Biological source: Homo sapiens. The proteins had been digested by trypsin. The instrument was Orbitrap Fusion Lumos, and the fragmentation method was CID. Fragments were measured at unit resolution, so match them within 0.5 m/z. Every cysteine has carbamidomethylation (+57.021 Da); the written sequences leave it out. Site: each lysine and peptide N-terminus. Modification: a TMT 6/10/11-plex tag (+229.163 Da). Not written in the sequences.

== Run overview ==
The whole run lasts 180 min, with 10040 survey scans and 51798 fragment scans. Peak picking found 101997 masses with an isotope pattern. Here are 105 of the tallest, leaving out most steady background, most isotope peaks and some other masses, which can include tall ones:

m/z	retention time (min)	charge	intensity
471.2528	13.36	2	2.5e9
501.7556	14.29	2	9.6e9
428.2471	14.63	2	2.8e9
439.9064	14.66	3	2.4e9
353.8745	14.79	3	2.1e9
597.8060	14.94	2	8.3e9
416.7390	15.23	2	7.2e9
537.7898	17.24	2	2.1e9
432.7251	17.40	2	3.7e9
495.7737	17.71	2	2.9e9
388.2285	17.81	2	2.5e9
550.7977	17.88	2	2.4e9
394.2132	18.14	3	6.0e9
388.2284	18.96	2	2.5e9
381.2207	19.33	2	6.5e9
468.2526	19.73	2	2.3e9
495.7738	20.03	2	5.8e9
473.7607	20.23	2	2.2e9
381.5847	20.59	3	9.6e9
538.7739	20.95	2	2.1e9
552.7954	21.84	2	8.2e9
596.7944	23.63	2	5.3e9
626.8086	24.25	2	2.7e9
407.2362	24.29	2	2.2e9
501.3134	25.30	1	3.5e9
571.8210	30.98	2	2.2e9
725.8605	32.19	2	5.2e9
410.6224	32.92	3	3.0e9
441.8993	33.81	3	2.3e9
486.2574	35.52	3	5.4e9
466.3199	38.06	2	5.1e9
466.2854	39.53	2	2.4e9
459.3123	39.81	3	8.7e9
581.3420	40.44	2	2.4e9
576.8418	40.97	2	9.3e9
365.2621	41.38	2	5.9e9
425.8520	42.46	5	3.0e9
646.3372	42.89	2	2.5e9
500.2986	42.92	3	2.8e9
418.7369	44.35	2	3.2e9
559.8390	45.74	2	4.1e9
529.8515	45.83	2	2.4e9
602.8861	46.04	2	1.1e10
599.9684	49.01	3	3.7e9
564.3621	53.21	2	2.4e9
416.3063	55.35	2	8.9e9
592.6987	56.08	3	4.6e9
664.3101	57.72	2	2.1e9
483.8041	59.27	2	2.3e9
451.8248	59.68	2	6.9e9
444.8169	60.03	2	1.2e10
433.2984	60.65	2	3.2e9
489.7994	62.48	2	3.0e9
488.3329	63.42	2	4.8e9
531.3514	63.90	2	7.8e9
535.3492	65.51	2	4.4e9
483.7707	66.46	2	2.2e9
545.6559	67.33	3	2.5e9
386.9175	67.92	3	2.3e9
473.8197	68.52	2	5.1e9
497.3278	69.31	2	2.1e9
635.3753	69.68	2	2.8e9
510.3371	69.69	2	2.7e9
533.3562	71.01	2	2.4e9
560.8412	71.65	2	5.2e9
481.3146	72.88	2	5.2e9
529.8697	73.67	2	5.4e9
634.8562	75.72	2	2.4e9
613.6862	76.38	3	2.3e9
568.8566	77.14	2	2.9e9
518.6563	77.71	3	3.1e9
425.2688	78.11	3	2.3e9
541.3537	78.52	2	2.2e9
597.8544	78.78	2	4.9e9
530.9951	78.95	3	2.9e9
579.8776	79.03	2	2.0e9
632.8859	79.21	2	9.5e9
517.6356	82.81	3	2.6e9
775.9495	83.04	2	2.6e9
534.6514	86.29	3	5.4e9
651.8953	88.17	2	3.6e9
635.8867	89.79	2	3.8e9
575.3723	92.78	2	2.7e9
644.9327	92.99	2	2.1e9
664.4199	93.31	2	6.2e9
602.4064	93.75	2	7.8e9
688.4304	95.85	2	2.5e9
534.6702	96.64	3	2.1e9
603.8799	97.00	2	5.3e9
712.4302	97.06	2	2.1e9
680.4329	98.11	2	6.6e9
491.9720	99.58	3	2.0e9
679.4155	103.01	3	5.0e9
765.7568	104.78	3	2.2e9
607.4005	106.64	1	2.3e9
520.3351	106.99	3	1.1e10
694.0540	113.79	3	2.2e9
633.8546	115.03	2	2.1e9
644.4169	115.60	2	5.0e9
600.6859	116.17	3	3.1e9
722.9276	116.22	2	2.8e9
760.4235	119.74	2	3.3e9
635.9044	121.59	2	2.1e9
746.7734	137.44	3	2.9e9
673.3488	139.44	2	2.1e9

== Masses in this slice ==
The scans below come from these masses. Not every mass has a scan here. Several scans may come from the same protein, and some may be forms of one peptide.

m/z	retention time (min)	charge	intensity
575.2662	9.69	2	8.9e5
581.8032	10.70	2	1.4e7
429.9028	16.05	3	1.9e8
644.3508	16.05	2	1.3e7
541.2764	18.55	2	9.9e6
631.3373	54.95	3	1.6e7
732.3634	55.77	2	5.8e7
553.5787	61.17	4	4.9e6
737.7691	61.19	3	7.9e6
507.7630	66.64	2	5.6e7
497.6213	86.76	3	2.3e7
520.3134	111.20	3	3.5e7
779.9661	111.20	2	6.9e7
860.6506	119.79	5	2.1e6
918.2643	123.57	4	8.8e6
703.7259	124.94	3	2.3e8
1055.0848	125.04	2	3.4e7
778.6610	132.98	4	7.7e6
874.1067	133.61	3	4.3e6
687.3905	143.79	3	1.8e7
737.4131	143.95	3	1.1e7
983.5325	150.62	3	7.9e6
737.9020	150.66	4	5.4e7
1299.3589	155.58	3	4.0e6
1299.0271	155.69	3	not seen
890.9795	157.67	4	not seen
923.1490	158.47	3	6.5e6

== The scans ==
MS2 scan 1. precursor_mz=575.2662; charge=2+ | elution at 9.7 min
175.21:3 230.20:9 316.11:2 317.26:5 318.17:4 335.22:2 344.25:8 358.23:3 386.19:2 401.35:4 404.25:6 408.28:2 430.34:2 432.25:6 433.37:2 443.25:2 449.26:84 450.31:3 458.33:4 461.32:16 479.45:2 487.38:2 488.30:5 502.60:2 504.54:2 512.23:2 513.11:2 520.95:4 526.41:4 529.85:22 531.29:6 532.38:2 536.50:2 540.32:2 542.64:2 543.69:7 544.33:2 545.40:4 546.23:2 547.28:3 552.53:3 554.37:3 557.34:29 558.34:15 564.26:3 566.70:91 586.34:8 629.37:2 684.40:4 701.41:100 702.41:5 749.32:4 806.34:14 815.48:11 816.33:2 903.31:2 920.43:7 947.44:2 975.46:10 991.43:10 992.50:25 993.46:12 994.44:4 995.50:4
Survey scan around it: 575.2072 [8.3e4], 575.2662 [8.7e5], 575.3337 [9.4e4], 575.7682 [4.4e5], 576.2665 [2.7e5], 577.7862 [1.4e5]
Interpreted peaks:
| m/z | ion |
|---|---|
| 175.21 | y(1) +R |
| 335.22 | y(2) +C |
| 449.26 | y(3) +N |
| 564.26 | y(4) +D |
| 749.32 | y(6) +GQ |
| 806.34 | y(7) +G |
| 344.25 | b(1) +N |
| 401.35 | b(2) +G |
| 458.33 | b(3) +G |
| 586.34 | b(4) +Q |
| 701.41 | b(5) +D |
| 815.48 | b(6) +N |
| 975.46 | b(7) +C |
| 317.26 | y(2)-H2O |
| 432.25 | y(3)-NH3 |
| 547.28 | y(4)-NH3 |
| 684.40 | b(5)-NH3 |
| 430.34 | a(3) |
| 947.44 | a(7) |
| 566.70 | precursor-H2O++ |
| 433.37 | y(3)-NH3 isotope |
| 450.31 | y(3) isotope |
| 702.41 | b(5) isotope |
| 816.33 | b(6) isotope |
Best hit: NGGQDNCR
Est. probability: 99%

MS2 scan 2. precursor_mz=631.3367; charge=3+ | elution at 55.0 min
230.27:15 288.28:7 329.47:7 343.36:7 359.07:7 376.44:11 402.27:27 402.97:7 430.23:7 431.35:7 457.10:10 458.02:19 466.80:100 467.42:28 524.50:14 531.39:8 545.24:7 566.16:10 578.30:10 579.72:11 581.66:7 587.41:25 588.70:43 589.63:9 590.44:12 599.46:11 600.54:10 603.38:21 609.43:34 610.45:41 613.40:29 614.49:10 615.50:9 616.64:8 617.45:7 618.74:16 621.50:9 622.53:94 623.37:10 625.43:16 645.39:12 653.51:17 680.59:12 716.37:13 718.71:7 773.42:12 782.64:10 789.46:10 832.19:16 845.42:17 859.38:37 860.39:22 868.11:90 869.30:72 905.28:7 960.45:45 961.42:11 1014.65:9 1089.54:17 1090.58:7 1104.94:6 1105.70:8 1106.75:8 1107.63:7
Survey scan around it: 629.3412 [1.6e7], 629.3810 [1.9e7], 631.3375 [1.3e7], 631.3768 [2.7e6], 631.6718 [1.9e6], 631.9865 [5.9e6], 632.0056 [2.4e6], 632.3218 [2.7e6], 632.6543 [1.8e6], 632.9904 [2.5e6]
Interpreted peaks:
| m/z | ion |
|---|---|
| 645.39 | y(3) +LKR |
| 402.27 | y(5)++ +SA |
| 466.80 | y(6)++ +E |
| 524.50 | y(7)++ +D |
| 653.51 | y(9)++ +EE |
| 782.64 | y(11)++ +EE |
| 329.47 | b(1) +V |
| 587.41 | b(3) +EE |
| 845.42 | b(5) +EE |
| 960.45 | b(6) +D |
| 1089.54 | b(7) +E |
| 545.24 | b(7)++ |
| 859.38 | b(11)++ |
| 579.72 | b(8)-H2O++ or y(8)-H2O++ |
| 588.70 | b(8)++ or y(8)++ |
| 716.37 | b(4) or y(4) |
| 625.43 | precursor-H2O+++ |
| 961.42 | b(6) isotope |
| 1090.58 | b(7) isotope |
Best hit: VEEEEDESALKR
Est. probability: 99%

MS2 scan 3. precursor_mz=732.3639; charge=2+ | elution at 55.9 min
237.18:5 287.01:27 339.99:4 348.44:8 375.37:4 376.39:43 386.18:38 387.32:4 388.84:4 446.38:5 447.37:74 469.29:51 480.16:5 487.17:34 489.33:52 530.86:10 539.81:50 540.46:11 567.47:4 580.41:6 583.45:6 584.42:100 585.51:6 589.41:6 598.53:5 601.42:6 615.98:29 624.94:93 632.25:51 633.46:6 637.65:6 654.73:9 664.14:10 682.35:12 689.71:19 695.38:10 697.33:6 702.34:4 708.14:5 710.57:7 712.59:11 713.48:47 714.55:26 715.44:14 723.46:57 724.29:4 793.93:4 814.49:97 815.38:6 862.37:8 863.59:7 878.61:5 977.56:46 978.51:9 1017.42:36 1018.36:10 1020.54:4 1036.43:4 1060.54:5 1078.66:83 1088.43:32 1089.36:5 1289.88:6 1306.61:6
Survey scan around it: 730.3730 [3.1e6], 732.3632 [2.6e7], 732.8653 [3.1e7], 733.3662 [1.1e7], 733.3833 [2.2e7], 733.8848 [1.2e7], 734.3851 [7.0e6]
Interpreted peaks: none
Best hit: not identified

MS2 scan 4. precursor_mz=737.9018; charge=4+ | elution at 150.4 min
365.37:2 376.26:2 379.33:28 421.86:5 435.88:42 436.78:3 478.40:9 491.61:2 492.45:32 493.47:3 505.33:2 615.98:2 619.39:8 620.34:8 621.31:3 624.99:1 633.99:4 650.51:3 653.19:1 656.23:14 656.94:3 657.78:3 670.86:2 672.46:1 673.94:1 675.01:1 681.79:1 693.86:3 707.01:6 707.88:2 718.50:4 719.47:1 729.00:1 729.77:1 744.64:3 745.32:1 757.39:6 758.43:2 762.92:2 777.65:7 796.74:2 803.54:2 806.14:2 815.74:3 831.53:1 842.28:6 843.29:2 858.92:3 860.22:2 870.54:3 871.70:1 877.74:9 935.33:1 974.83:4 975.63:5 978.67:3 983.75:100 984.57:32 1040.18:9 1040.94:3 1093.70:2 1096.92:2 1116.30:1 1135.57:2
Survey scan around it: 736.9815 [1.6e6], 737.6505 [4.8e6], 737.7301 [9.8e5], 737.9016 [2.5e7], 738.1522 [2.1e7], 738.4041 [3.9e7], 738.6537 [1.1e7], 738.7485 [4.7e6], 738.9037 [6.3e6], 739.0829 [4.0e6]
Interpreted peaks:
| m/z | ion |
|---|---|
| 505.33 | y(2) +EK |
| 619.39 | y(3) +N |
| 718.50 | y(4) +V |
| 978.67 | y(6) +FL |
| 877.74 | y(13)++ |
| 983.75 | y(15)++ +PD |
| 656.23 | y(15)+++ |
| 1040.18 | y(16)++ +I |
| 757.39 | b(4) |
| 379.33 | b(4)++ |
| 870.54 | b(5) +L |
| 435.88 | b(5)++ |
| 492.45 | b(6)++ +I |
| 633.99 | b(9)++ +PDA |
| 860.22 | b(13)++ |
| 719.47 | y(4) isotope |
| 758.43 | b(4) isotope |
| 871.70 | b(5) isotope |
Best hit: NFEHLIPDAPELIHDFLVNEK
Est. probability: 99%

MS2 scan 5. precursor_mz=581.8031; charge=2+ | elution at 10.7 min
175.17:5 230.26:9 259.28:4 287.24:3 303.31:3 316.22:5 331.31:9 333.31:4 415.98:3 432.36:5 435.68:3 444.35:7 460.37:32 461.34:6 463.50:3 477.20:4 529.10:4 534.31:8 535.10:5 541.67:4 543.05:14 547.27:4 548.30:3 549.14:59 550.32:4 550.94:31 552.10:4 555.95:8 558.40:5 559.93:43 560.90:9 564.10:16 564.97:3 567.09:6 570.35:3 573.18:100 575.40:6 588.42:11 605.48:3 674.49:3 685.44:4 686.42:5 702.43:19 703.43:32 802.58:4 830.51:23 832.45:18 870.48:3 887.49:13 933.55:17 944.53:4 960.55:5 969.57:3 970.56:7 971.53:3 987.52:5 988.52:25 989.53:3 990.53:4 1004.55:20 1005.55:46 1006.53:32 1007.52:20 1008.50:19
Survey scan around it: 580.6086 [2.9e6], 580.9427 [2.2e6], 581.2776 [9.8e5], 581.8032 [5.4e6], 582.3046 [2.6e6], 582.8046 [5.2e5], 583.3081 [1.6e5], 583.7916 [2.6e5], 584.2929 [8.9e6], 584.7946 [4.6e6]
Interpreted peaks:
| m/z | ion |
|---|---|
| 175.17 | y(1) +R |
| 333.31 | y(3) +GT |
| 575.40 | y(5) +NQ |
| 703.43 | y(6) +Q |
| 832.45 | y(7) +E |
| 331.31 | b(1) +T |
| 460.37 | b(2) +E |
| 588.42 | b(3) +Q |
| 702.43 | b(4) +N |
| 830.51 | b(5) +Q |
| 887.49 | b(6) +G |
| 988.52 | b(7) +T |
| 259.28 | y(2)-NH3 |
| 316.22 | y(3)-NH3 |
| 558.40 | y(5)-NH3 |
| 686.42 | y(6)-NH3 |
| 570.35 | b(3)-H2O |
| 870.48 | b(6)-NH3 |
| 970.56 | b(7)-H2O |
| 303.31 | a(1) |
| 432.36 | a(2) |
| 674.49 | a(4) |
| 960.55 | a(7) |
| 573.18 | precursor-H2O++ |
| 989.53 | b(7) isotope |
Best hit: TEQNQGTR
Est. probability: 99%

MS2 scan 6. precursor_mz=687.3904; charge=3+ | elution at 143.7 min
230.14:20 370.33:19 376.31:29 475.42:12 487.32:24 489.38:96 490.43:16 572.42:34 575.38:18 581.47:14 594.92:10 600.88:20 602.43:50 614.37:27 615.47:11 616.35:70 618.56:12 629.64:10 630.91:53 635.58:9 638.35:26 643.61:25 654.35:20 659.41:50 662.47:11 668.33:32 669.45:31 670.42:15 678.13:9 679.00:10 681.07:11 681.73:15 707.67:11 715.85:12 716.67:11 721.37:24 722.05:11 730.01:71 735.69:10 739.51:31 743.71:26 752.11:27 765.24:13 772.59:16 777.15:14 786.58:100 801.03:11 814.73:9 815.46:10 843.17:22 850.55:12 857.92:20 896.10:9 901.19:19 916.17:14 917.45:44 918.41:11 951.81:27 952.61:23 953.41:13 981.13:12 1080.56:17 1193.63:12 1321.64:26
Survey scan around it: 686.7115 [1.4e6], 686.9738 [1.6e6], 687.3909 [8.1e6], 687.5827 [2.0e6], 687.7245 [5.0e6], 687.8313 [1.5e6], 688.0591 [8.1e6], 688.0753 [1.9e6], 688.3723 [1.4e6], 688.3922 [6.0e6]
Interpreted peaks:
| m/z | ion |
|---|---|
| 376.31 | y(1) +K |
| 489.38 | y(2) +L |
| 602.43 | y(3) +I |
| 739.51 | y(4) +H |
| 370.33 | y(4)++ |
| 572.42 | y(7)++ +YLQ |
| 743.71 | y(10)++ +LND |
| 801.03 | y(11)++ +D |
| 575.38 | b(3) +MVD |
| 917.45 | b(6) +LND |
| 1080.56 | b(7) +Y |
| 1193.63 | b(8) +L |
| 1321.64 | b(9) +Q |
| 730.01 | b(10)++ +H |
| 786.58 | b(11)++ +I |
| 843.17 | b(12)++ +L |
| 850.55 | y(12)++ or y(5)-NH3 |
| 681.73 | precursor-H2O+++ |
| 490.43 | y(2) isotope |
| 918.41 | b(6) isotope |
Best hit: MVDLNDYLQHILK
Est. probability: 99%

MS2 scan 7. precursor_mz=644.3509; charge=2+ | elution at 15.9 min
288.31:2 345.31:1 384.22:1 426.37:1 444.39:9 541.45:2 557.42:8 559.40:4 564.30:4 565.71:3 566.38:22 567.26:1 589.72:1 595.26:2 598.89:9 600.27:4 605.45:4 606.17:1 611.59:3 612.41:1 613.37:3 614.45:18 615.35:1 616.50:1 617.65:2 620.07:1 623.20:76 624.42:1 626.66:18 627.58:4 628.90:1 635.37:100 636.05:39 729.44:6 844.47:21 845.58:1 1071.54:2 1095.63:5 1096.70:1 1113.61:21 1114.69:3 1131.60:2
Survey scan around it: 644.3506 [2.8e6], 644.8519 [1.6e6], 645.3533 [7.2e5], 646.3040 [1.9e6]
Interpreted peaks:
| m/z | ion |
|---|---|
| 444.39 | y(3) +LRR |
| 559.40 | y(4) +D |
| 600.27 | b(3) +QQN |
| 729.44 | b(4) +E |
| 844.47 | b(5) +D |
| 1113.61 | b(7) +LR |
| 557.42 | b(7)++ |
| 1095.63 | b(7)-H2O |
| 635.37 | precursor-H2O++ |
| 845.58 | b(5) isotope |
| 1114.69 | b(7) isotope |
Best hit: QQNEDLRR
Est. probability: 95%

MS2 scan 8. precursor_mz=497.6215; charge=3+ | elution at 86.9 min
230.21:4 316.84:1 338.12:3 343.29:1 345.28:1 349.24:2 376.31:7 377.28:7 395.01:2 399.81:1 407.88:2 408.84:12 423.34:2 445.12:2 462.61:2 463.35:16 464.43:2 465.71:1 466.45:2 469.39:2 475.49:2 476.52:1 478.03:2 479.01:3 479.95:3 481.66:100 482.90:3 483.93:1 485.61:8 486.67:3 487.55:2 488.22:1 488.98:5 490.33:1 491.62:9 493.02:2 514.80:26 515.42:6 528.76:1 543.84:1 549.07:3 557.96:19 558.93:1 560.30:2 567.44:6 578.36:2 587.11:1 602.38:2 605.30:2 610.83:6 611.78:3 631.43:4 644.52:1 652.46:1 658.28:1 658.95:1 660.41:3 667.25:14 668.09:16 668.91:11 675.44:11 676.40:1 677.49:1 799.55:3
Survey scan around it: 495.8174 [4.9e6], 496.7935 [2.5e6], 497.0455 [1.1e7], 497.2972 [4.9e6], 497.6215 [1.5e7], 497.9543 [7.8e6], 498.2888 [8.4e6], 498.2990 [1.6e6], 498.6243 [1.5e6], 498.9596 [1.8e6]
Interpreted peaks:
| m/z | ion |
|---|---|
| 376.31 | y(1) +K |
| 463.35 | y(2) +S |
| 675.44 | y(4) +PD |
| 557.96 | y(7)++ +PWR |
| 660.41 | b(3) +FPW |
| 408.84 | b(4)++ +R |
| 514.80 | b(6)++ +PD |
| 491.62 | precursor-H2O+++ |
| 464.43 | y(2) isotope |
| 676.40 | y(4) isotope |
Best hit: FPWRPDSK
Est. probability: 95%

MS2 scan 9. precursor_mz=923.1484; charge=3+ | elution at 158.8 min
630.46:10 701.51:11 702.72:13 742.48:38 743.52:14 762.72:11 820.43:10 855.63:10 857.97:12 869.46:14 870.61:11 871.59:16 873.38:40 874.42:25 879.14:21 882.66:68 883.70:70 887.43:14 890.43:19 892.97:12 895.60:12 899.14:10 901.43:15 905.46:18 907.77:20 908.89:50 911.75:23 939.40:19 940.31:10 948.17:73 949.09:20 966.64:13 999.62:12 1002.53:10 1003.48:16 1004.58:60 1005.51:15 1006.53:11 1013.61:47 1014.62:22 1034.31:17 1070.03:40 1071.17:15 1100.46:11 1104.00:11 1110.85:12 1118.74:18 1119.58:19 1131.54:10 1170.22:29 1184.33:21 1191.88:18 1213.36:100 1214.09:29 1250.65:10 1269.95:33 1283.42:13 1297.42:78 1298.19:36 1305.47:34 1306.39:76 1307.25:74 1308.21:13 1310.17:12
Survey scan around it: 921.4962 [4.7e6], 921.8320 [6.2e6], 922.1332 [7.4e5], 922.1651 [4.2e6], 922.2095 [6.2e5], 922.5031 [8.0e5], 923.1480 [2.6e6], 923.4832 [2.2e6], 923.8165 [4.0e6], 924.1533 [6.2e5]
Interpreted peaks:
| m/z | ion |
|---|---|
| 742.48 | y(6) |
| 873.38 | y(7) +M |
| 1002.53 | y(8) +E |
| 882.66 | y(15)++ |
| 1034.31 | y(18)++ +STD |
| 1213.36 | y(22)++ |
| 630.46 | b(4) |
| 701.51 | b(5) +A |
| 1004.58 | b(8) +STD |
| 883.70 | b(15)++ |
| 948.17 | b(16)++ +E |
| 1013.61 | b(17)++ +M |
| 1184.33 | b(20)++ +PPF |
| 1297.42 | b(22)++ +PE |
| 871.59 | b(7)-H2O |
| 743.52 | y(6) isotope |
| 874.42 | y(7) isotope |
| 1005.51 | b(8) isotope |
Best hit: LSTVASTDILATVLEEMPPFPER with a sodium ion in place of a proton (+21.982 Da); the site is not settled
Est. probability: 40%

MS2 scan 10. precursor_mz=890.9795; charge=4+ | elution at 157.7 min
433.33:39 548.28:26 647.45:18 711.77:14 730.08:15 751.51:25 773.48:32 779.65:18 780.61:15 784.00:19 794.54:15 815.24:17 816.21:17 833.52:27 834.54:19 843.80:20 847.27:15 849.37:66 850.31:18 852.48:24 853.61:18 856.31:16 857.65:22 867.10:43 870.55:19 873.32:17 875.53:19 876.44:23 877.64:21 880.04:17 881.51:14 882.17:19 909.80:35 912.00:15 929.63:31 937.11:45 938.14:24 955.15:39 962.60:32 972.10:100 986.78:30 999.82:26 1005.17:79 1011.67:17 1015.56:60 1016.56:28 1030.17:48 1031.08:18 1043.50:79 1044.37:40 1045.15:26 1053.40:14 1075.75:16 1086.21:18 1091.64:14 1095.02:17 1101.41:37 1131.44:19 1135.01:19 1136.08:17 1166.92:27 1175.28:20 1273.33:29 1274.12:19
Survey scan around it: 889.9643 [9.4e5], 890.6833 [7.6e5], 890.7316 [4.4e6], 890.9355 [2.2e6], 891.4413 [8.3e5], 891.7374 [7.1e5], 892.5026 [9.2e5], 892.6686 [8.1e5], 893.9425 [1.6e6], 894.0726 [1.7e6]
Interpreted peaks:
| m/z | ion |
|---|---|
| 433.33 | y(2) +GK |
| 548.28 | y(3) +D |
| 647.45 | y(4) +V |
| 833.52 | y(6) +GE |
| 962.60 | y(7) +E |
| 1091.64 | y(8) +E |
| 955.15 | y(15)++ |
| 1011.67 | y(16)++ +I |
| 1075.75 | y(17)++ +Q |
| 1175.28 | y(19)++ +AQ |
| 1273.33 | y(21)++ +PV |
| 849.37 | y(21)+++ |
| 773.48 | b(5) |
| 1015.56 | b(7) +LE |
| 1101.41 | b(18)++ |
| 1166.92 | b(19)++ +M |
| 867.10 | b(21)+++ +HE |
| 909.80 | b(22)+++ +E |
| 972.10 | b(24)+++ +GE |
| 1005.17 | b(25)+++ +V |
| 1043.50 | b(26)+++ +D |
| 1016.56 | b(7) isotope |
Best hit: TIESILEPVAQQISHLVIMHEEGEVDGK selected as M+1
Est. probability: 80%
Next best: TIESILEPVAQ[Deamidated]QISHLVIMHEEGEVDGK (prob. 5%)
A deamidated peptide is hard to tell from a heavier isotope of the unmodified one.

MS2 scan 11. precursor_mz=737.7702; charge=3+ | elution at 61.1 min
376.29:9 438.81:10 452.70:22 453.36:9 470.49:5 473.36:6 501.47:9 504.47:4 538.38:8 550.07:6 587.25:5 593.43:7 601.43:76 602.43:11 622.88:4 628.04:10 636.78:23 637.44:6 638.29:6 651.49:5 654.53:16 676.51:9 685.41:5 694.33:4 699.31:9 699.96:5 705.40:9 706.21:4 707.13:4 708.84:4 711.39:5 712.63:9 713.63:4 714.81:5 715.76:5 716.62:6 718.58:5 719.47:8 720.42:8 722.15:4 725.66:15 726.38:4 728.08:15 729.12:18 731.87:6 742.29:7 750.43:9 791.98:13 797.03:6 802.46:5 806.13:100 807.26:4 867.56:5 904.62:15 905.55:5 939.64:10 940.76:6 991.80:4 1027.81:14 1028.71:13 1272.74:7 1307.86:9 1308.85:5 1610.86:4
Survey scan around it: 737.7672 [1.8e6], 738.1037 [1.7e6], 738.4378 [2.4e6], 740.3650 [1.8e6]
Interpreted peaks:
| m/z | ion |
|---|---|
| 376.29 | y(1) +K |
| 504.47 | y(2) +Q |
| 601.43 | y(3) +P |
| 939.64 | y(6) +PLQ |
| 470.49 | y(6)++ |
| 1307.86 | y(10) |
| 654.53 | y(10)++ |
| 904.62 | b(4) |
| 452.70 | b(4)++ |
| 501.47 | b(5)++ +P |
| 550.07 | b(6)++ +P |
| 593.43 | b(7)++ +S |
| 1272.74 | b(8) +S |
| 636.78 | b(8)++ |
| 685.41 | b(9)++ +P |
| 1610.86 | b(11) +LQ |
| 806.13 | b(11)++ |
| 711.39 | y(4)-H2O |
| 676.51 | b(9)-H2O++ |
| 797.03 | b(11)-H2O++ |
| 628.04 | b(8)-H2O++ or y(13)+++ |
| 602.43 | y(3) isotope |
| 905.55 | b(4) isotope |
| 940.76 | y(6) isotope |
| 1308.85 | y(10) isotope |
Best hit: TSKEPPSSPLQPQK
Est. probability: 99%

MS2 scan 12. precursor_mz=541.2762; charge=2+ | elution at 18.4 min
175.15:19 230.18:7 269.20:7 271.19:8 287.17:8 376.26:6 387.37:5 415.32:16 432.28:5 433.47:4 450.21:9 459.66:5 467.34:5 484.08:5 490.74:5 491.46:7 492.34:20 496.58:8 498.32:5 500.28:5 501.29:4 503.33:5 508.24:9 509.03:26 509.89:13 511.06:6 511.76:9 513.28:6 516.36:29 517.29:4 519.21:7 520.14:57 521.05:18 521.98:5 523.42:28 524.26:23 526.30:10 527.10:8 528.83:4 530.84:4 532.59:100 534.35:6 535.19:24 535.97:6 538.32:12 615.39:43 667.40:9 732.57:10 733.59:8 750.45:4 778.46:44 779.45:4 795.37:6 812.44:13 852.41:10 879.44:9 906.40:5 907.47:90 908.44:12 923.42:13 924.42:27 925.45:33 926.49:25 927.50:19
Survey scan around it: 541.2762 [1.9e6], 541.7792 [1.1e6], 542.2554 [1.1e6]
Interpreted peaks:
| m/z | ion |
|---|---|
| 175.15 | y(1) +R |
| 467.34 | y(3) +YE |
| 538.32 | y(4) +A |
| 667.40 | y(5) +E |
| 795.37 | y(6) +Q |
| 415.32 | b(2) +GQ |
| 615.39 | b(4) +EA |
| 778.46 | b(5) +Y |
| 907.47 | b(6) +E |
| 450.21 | y(3)-NH3 |
| 526.30 | b(3)-H2O |
| 387.37 | a(2) |
| 516.36 | a(3) |
| 750.45 | a(5) |
| 287.17 | b(1) or y(2)-NH3 |
| 532.59 | precursor-H2O++ |
| 779.45 | b(5) isotope |
| 908.44 | b(6) isotope |
Best hit: GQEAYER
Est. probability: 99%

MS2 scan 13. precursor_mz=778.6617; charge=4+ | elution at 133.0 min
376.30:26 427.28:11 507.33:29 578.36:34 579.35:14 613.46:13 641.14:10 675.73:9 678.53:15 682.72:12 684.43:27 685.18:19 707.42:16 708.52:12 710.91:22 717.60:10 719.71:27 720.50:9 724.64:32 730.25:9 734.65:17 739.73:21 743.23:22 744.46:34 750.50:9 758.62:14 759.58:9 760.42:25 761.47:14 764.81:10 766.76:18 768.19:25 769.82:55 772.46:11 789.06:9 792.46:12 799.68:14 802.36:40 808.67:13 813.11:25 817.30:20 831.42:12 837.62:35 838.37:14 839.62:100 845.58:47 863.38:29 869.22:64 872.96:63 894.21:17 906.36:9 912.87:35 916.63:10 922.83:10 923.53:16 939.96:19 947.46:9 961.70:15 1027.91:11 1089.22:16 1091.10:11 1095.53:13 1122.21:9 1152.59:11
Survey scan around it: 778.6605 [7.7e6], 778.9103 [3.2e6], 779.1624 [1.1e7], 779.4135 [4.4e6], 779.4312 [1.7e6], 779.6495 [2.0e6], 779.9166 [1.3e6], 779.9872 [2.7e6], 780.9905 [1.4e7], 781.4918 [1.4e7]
Interpreted peaks:
| m/z | ion |
|---|---|
| 376.30 | y(1) +K |
| 507.33 | y(2) +M |
| 578.36 | y(3) +A |
| 707.42 | y(4) +E |
| 923.53 | y(6) +DT |
| 813.11 | y(10)++ |
| 744.46 | b(11)++ |
| 837.62 | b(12)++ +W |
| 872.96 | b(13)++ +A |
| 916.63 | b(14)++ +S |
| 1152.59 | b(16)++ +KD |
| 906.36 | y(12)++ or y(6)-NH3 |
| 579.35 | y(3) isotope |
Best hit: VLQLTSWDEDAWASKDTEAMK
Est. probability: 99%

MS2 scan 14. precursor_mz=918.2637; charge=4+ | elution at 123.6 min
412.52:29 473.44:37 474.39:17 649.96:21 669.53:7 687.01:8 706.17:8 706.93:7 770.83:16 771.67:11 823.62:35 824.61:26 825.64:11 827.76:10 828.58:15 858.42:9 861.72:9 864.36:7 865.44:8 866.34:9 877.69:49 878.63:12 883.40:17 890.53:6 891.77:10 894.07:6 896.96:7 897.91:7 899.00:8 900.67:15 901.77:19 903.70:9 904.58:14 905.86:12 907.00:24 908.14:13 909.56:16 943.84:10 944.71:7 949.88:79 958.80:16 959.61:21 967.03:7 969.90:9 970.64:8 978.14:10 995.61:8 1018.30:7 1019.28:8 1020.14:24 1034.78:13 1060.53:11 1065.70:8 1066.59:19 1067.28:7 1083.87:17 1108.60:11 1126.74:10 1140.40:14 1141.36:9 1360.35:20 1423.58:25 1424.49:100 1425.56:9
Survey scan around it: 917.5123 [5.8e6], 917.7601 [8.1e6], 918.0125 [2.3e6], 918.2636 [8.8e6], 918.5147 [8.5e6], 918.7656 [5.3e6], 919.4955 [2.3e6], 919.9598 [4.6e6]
Interpreted peaks:
| m/z | ion |
|---|---|
| 473.44 | y(2) +PK |
| 669.53 | y(4) +PV |
| 823.62 | y(6) +PG |
| 958.80 | y(17)++ |
| 649.96 | b(8)++ |
| 877.69 | b(12)++ |
| 864.36 | b(20)+++ |
| 883.40 | b(21)+++ +G |
| 907.00 | b(22)+++ +A |
| 949.88 | b(23)+++ +Q |
Best hit: KQ[Deamidated]VAVAELLENVGQVNEHDGGAQPGPVPK selected as M+1
Est. probability: 30%
Next best: KQVAVAELLENVGQVNEHDGGAQPGPVPK selected as M+2 (prob. 20%); KQVAVAELLEN[Deamidated]VGQVNEHDGGAQPGPVPK selected as M+1 (prob. 10%); KQVAVAELLENVGQVN[Deamidated]EHDGGAQPGPVPK selected as M+1 (prob. 5%)
A deamidated peptide is hard to tell from a heavier isotope of the unmodified one.

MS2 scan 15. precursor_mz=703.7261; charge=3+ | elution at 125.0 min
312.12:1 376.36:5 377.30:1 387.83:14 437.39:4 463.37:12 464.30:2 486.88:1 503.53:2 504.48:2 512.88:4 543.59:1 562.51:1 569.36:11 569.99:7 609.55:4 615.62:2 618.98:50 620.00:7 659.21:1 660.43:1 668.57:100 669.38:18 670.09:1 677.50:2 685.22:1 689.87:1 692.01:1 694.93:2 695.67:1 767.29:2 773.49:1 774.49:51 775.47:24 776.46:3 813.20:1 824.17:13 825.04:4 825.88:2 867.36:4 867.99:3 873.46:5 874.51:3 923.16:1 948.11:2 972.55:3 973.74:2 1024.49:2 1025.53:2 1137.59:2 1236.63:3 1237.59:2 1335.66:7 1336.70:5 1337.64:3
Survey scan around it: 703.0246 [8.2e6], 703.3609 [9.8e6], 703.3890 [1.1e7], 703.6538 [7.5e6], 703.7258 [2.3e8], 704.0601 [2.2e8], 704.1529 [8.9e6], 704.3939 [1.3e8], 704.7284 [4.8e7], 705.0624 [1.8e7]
Interpreted peaks:
| m/z | ion |
|---|---|
| 376.36 | y(1) +K |
| 463.37 | y(2) +S |
| 387.83 | y(5)++ +PDV |
| 873.46 | y(6) +V |
| 437.39 | y(6)++ |
| 972.55 | y(7) +V |
| 1024.49 | b(7) |
| 512.88 | b(7)++ |
| 1137.59 | b(8) +I |
| 569.36 | b(8)++ |
| 1236.63 | b(9) +V |
| 618.98 | b(9)++ |
| 1335.66 | b(10) +V |
| 668.57 | b(10)++ |
| 824.17 | b(13)++ +PDV |
| 867.36 | b(14)++ +S |
| 774.49 | y(5) or b(12)++ |
| 377.30 | y(1) isotope |
| 464.30 | y(2) isotope |
| 874.51 | y(6) isotope |
| 973.74 | y(7) isotope |
| 1025.53 | b(7) isotope |
| 1237.59 | b(9) isotope |
| 1336.70 | b(10) isotope |
Best hit: CDFTGTLIVVPDVSK
Est. probability: 99%

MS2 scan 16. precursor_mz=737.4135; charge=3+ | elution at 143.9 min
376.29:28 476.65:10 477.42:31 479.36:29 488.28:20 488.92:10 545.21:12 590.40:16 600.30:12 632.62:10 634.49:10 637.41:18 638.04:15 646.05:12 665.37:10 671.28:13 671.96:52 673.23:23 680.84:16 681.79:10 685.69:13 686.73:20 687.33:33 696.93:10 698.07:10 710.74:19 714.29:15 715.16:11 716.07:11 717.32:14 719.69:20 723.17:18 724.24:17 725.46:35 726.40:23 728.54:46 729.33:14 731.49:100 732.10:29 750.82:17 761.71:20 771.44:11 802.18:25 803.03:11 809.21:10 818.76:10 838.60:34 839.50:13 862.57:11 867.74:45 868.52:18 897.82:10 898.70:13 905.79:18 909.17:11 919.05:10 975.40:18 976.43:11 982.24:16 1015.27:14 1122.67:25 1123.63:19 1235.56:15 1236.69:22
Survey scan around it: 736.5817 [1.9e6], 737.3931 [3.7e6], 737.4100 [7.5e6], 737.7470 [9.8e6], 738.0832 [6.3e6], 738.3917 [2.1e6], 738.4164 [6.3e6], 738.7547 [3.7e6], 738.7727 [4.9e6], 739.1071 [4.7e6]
Interpreted peaks:
| m/z | ion |
|---|---|
| 376.29 | y(1) +K |
| 477.42 | y(2) +T |
| 590.40 | y(3) +L |
| 838.60 | y(5) +TF |
| 545.21 | y(7)++ +LH |
| 725.46 | y(10)++ +TME |
| 862.57 | b(6) |
| 1122.67 | b(8) +ME |
| 687.33 | b(10)++ +LH |
| 867.74 | b(13)++ +TFL |
| 728.54 | b(11)-H2O++ |
| 802.18 | b(12)-H2O++ |
| 909.17 | b(14)-H2O++ |
| 731.49 | precursor-H2O+++ |
| 839.50 | y(5) isotope |
| 1123.63 | b(8) isotope |
Best hit: ALFAETMELHTFLTK
Est. probability: 99%

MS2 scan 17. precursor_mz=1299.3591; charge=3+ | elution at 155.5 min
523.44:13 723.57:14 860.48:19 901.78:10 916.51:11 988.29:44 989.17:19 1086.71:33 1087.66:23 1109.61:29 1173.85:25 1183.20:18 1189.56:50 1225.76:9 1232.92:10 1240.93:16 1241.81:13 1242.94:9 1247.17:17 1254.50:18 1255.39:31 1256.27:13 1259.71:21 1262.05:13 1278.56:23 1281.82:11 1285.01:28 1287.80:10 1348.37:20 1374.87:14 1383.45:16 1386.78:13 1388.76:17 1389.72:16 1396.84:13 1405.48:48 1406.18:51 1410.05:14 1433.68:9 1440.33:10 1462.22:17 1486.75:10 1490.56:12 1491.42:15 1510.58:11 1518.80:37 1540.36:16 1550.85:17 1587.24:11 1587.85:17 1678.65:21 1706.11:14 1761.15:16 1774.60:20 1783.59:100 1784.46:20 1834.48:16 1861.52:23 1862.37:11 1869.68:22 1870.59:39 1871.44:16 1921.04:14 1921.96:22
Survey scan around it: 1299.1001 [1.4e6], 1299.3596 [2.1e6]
Interpreted peaks:
| m/z | ion |
|---|---|
| 523.44 | y(2) +FK |
| 723.57 | y(4) +TV |
| 860.48 | y(5) +H |
| 1086.71 | y(7) +LL |
| 1550.85 | y(11) |
| 1921.96 | y(14) +LEE |
| 1440.33 | y(21)++ |
| 1540.36 | y(23)++ +VT |
| 1783.59 | y(28)++ |
| 1189.56 | y(28)+++ |
| 916.51 | b(7) |
| 1259.71 | b(10) +TLE |
| 1388.76 | b(11) +E |
| 988.29 | b(15)++ |
| 1173.85 | b(18)++ +LEE |
| 1255.39 | b(19)++ +Y |
| 1348.37 | b(21)++ +GQ[Deamidated] |
| 1406.18 | b(22)++ +D |
| 1462.22 | b(23)++ +L |
| 1518.80 | b(24)++ +L |
| 1587.24 | b(25)++ +H |
| 1761.15 | b(28)++ +TVF |
| 1374.87 | y(20)-H2O++ |
| 1774.60 | y(28)-H2O++ |
| 1396.84 | b(22)-H2O++ |
| 1087.66 | y(7) isotope |
| 1389.72 | b(11) isotope |
Best hit: TPAGNFVTLEEGKGDLEEYGQ[Deamidated]DLLHTVFK
Est. probability: 45%

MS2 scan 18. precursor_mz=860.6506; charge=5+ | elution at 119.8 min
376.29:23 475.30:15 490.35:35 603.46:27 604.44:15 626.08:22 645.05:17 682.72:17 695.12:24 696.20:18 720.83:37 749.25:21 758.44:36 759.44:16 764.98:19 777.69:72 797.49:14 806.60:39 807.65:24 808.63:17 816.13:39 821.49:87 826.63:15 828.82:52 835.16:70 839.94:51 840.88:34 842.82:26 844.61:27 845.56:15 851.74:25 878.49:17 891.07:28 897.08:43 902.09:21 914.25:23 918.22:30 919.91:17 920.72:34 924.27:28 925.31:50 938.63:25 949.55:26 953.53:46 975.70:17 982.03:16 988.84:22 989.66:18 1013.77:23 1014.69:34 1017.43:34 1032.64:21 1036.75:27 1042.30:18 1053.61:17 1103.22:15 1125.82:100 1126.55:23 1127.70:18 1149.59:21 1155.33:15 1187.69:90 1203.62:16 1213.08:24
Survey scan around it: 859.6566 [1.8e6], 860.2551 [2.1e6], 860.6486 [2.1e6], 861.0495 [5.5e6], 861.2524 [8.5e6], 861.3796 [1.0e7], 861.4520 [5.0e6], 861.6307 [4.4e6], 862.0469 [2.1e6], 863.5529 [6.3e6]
Interpreted peaks:
| m/z | ion |
|---|---|
| 376.29 | y(1) +K |
| 490.35 | y(2) +N |
| 603.46 | y(3) +L |
| 925.31 | y(6) +ANH |
| 806.60 | y(13)++ |
| 835.16 | y(14)++ +G |
| 1213.08 | y(23)++ |
| 764.98 | b(11)++ |
| 938.63 | b(14)++ +LPH |
| 720.83 | b(18)+++ |
| 777.69 | b(20)+++ +IG |
| 897.08 | b(24)+++ |
| 1125.82 | b(31)+++ |
| 821.49 | b(12)++ or b(21)+++ |
Best hit: GDFFPPERPQQLPHGLGGIGMGLGPGGQPIDANHLNK plus a sodium ion in place of a proton (+21.982 Da), site not determined
Est. probability: 90%

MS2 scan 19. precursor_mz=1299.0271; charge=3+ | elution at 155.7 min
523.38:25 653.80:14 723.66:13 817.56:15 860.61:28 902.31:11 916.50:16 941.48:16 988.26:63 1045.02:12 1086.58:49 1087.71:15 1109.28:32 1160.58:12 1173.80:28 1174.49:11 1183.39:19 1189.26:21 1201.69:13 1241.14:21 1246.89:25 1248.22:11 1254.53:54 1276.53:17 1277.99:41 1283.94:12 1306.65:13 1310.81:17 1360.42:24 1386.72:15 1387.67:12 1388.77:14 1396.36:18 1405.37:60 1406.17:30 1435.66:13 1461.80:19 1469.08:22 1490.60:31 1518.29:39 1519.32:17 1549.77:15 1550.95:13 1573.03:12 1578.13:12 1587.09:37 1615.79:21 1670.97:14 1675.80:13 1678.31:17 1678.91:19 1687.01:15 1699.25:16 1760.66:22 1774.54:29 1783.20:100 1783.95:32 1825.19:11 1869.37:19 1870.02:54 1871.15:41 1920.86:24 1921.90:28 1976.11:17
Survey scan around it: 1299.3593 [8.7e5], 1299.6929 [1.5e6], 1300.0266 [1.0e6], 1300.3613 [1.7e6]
Interpreted peaks:
| m/z | ion |
|---|---|
| 523.38 | y(2) +FK |
| 860.61 | y(5) +HTV |
| 1086.58 | y(7) +LL |
| 1201.69 | y(8) +D |
| 1386.72 | y(10) +GQ |
| 1549.77 | y(11) +Y |
| 1678.91 | y(12) +E |
| 1920.86 | y(14) +LE |
| 1254.53 | y(18)++ |
| 1490.60 | y(22)++ |
| 1699.25 | y(26)++ |
| 1783.20 | y(28)++ +PA |
| 1189.26 | y(28)+++ |
| 916.50 | b(7) |
| 1388.77 | b(11) |
| 902.31 | b(13)++ +GK |
| 988.26 | b(15)++ +GD |
| 1045.02 | b(16)++ +L |
| 1109.28 | b(17)++ +E |
| 1173.80 | b(18)++ +E |
| 1283.94 | b(20)++ +YG |
| 1405.37 | b(22)++ +QD |
| 1461.80 | b(23)++ +L |
| 1518.29 | b(24)++ +L |
| 1587.09 | b(25)++ +H |
| 1687.01 | b(27)++ +TV |
| 1760.66 | b(28)++ +F |
| 1396.36 | b(22)-H2O++ |
| 723.66 | y(4) or b(12)++ |
| 817.56 | b(6) or y(17)+++ |
| 1087.71 | y(7) isotope |
| 1387.67 | y(10) isotope |
| 1550.95 | y(11) isotope |
| 1921.90 | y(14) isotope |
Best hit: TPAGNFVTLEEGKGDLEEYGQDLLHTVFK
Est. probability: 99%

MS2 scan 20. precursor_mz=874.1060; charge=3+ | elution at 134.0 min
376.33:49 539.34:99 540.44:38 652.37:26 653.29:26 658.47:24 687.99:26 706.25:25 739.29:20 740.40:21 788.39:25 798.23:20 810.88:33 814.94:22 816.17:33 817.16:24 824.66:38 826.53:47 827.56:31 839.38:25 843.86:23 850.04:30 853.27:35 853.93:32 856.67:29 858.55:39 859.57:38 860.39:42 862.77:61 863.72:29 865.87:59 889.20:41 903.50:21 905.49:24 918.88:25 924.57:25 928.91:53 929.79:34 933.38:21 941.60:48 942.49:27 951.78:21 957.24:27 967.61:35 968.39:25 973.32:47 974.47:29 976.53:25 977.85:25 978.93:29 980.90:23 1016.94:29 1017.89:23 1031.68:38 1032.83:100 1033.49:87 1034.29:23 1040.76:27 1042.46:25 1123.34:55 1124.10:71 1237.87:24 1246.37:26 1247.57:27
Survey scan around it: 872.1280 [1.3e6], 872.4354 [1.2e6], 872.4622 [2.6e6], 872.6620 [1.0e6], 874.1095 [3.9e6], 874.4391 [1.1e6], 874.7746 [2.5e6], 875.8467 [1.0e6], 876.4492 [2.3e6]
Interpreted peaks:
| m/z | ion |
|---|---|
| 376.33 | y(1) +K |
| 539.34 | y(2) +Y |
| 826.53 | y(5) +SSL |
| 860.39 | y(15)++ |
| 658.47 | b(4) |
| 1031.68 | b(7) +MLE |
| 824.66 | b(15)++ |
| 941.60 | b(17)++ +FS |
| 1123.34 | b(20)++ +SLY |
| 652.37 | y(3) or b(11)++ |
| 687.99 | y(11)++ or b(12)++ |
| 540.44 | y(2) isotope |
| 827.56 | y(5) isotope |
Best hit: GNWAMLEGSAGADASFSSLYK
Est. probability: 99%

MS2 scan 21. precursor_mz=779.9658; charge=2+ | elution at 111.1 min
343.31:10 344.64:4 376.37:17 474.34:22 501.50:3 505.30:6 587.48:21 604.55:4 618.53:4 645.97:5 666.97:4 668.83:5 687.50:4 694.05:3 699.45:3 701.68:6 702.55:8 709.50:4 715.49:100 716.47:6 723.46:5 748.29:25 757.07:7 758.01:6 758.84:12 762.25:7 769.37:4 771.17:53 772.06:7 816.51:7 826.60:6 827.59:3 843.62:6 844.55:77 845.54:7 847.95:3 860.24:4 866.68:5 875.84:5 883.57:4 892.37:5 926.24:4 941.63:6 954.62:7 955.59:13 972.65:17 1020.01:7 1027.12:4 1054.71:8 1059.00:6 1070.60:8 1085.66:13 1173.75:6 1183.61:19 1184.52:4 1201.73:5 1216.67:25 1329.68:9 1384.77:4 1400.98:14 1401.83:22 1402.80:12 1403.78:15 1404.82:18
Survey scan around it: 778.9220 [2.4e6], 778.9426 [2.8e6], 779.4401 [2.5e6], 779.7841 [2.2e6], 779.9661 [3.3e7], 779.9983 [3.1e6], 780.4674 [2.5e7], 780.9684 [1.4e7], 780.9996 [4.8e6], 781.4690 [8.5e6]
Interpreted peaks:
| m/z | ion |
|---|---|
| 376.37 | y(1) +K |
| 505.30 | y(2) +E |
| 618.53 | y(3) +L |
| 715.49 | y(4) +P |
| 844.55 | y(5) +E |
| 972.65 | y(6) +Q |
| 1085.66 | y(7) +L |
| 1216.67 | y(8) +M |
| 343.31 | b(1) +L |
| 474.34 | b(2) +M |
| 587.48 | b(3) +L |
| 941.63 | b(6) +QEP |
| 1054.71 | b(7) +L |
| 1183.61 | b(8) +E |
| 954.62 | y(6)-H2O |
| 955.59 | y(6)-NH3 |
| 687.50 | a(4) |
| 816.51 | a(5) |
| 771.17 | precursor-H2O++ |
| 716.47 | y(4) isotope |
| 845.54 | y(5) isotope |
| 1184.52 | b(8) isotope |
Best hit: LMLQEPLEK
Est. probability: 99%

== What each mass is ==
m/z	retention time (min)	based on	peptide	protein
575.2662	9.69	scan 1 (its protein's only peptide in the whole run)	NGGQDNCR	AHR (rests on one peptide)
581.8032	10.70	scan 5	TEQNQGTR	MTOR
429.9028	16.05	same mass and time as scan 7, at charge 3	QQNEDLRR	FUT8
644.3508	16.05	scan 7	QQNEDLRR	FUT8
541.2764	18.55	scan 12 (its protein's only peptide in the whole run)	GQEAYER	GBA2 (rests on one peptide)
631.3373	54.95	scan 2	VEEEEDESALKR	MCM6
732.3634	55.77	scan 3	unassigned	-
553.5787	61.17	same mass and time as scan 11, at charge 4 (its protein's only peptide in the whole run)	TSKEPPSSPLQPQK	LARP4B (rests on one peptide)
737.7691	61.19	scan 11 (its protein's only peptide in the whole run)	TSKEPPSSPLQPQK	LARP4B (rests on one peptide)
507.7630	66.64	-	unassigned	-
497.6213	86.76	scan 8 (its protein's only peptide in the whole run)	FPWRPDSK	PIGG (rests on one peptide)
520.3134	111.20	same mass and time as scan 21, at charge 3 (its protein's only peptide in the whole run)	LMLQEPLEK	COX19 (rests on one peptide)
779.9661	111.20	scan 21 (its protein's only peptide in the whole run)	LMLQEPLEK	COX19 (rests on one peptide)
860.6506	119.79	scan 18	GDFFPPERPQQLPHGLGGIGMGLGPGGQPIDANHLNK plus a sodium ion in place of a proton (+21.982 Da), site not determined	HNRNPM
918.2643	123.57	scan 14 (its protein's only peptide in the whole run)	KQ[Deamidated]VAVAELLENVGQVNEHDGGAQPGPVPK selected as M+1 (only a guess)	WFS1, if the peptide is right (rests on one peptide)
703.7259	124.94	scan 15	CDFTGTLIVVPDVSK	MCM6
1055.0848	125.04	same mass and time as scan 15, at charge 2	CDFTGTLIVVPDVSK	MCM6
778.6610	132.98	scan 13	VLQLTSWDEDAWASKDTEAMK	VCL
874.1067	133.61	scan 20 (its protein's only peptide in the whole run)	GNWAMLEGSAGADASFSSLYK	WDR4 (rests on one peptide)
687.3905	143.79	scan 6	MVDLNDYLQHILK	COPB1
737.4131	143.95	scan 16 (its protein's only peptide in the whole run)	ALFAETMELHTFLTK	SPIRE1 (rests on one peptide)
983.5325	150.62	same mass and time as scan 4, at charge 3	NFEHLIPDAPELIHDFLVNEK	COPB1
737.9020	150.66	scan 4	NFEHLIPDAPELIHDFLVNEK	COPB1
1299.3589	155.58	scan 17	TPAGNFVTLEEGKGDLEEYGQ[Deamidated]DLLHTVFK (only a guess)	NAMPT, if the peptide is right
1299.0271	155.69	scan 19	TPAGNFVTLEEGKGDLEEYGQDLLHTVFK	NAMPT
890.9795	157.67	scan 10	TIESILEPVAQQISHLVIMHEEGEVDGK selected as M+1 (uncertain)	VCL
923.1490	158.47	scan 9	LSTVASTDILATVLEEMPPFPER with a sodium ion in place of a proton (+21.982 Da); the site is not settled (only a guess)	AP2A2, if the peptide is right

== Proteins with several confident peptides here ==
- Scans 2 and 15: 2 peptides of DNA replication licensing factor MCM6 (MCM6, Q14566). These scans cover residues 242-256 and 734-745 of its 821 residues.
- Scans 4 and 6: 2 peptides of Coatomer subunit beta (COPB1, P53618). These scans cover residues 165-185 and 859-871 of its 953 residues.
- Scans 10 and 13: 2 peptides of Vinculin (VCL, P18206). These scans cover residues 8-35 and 247-267 of its 1134 residues.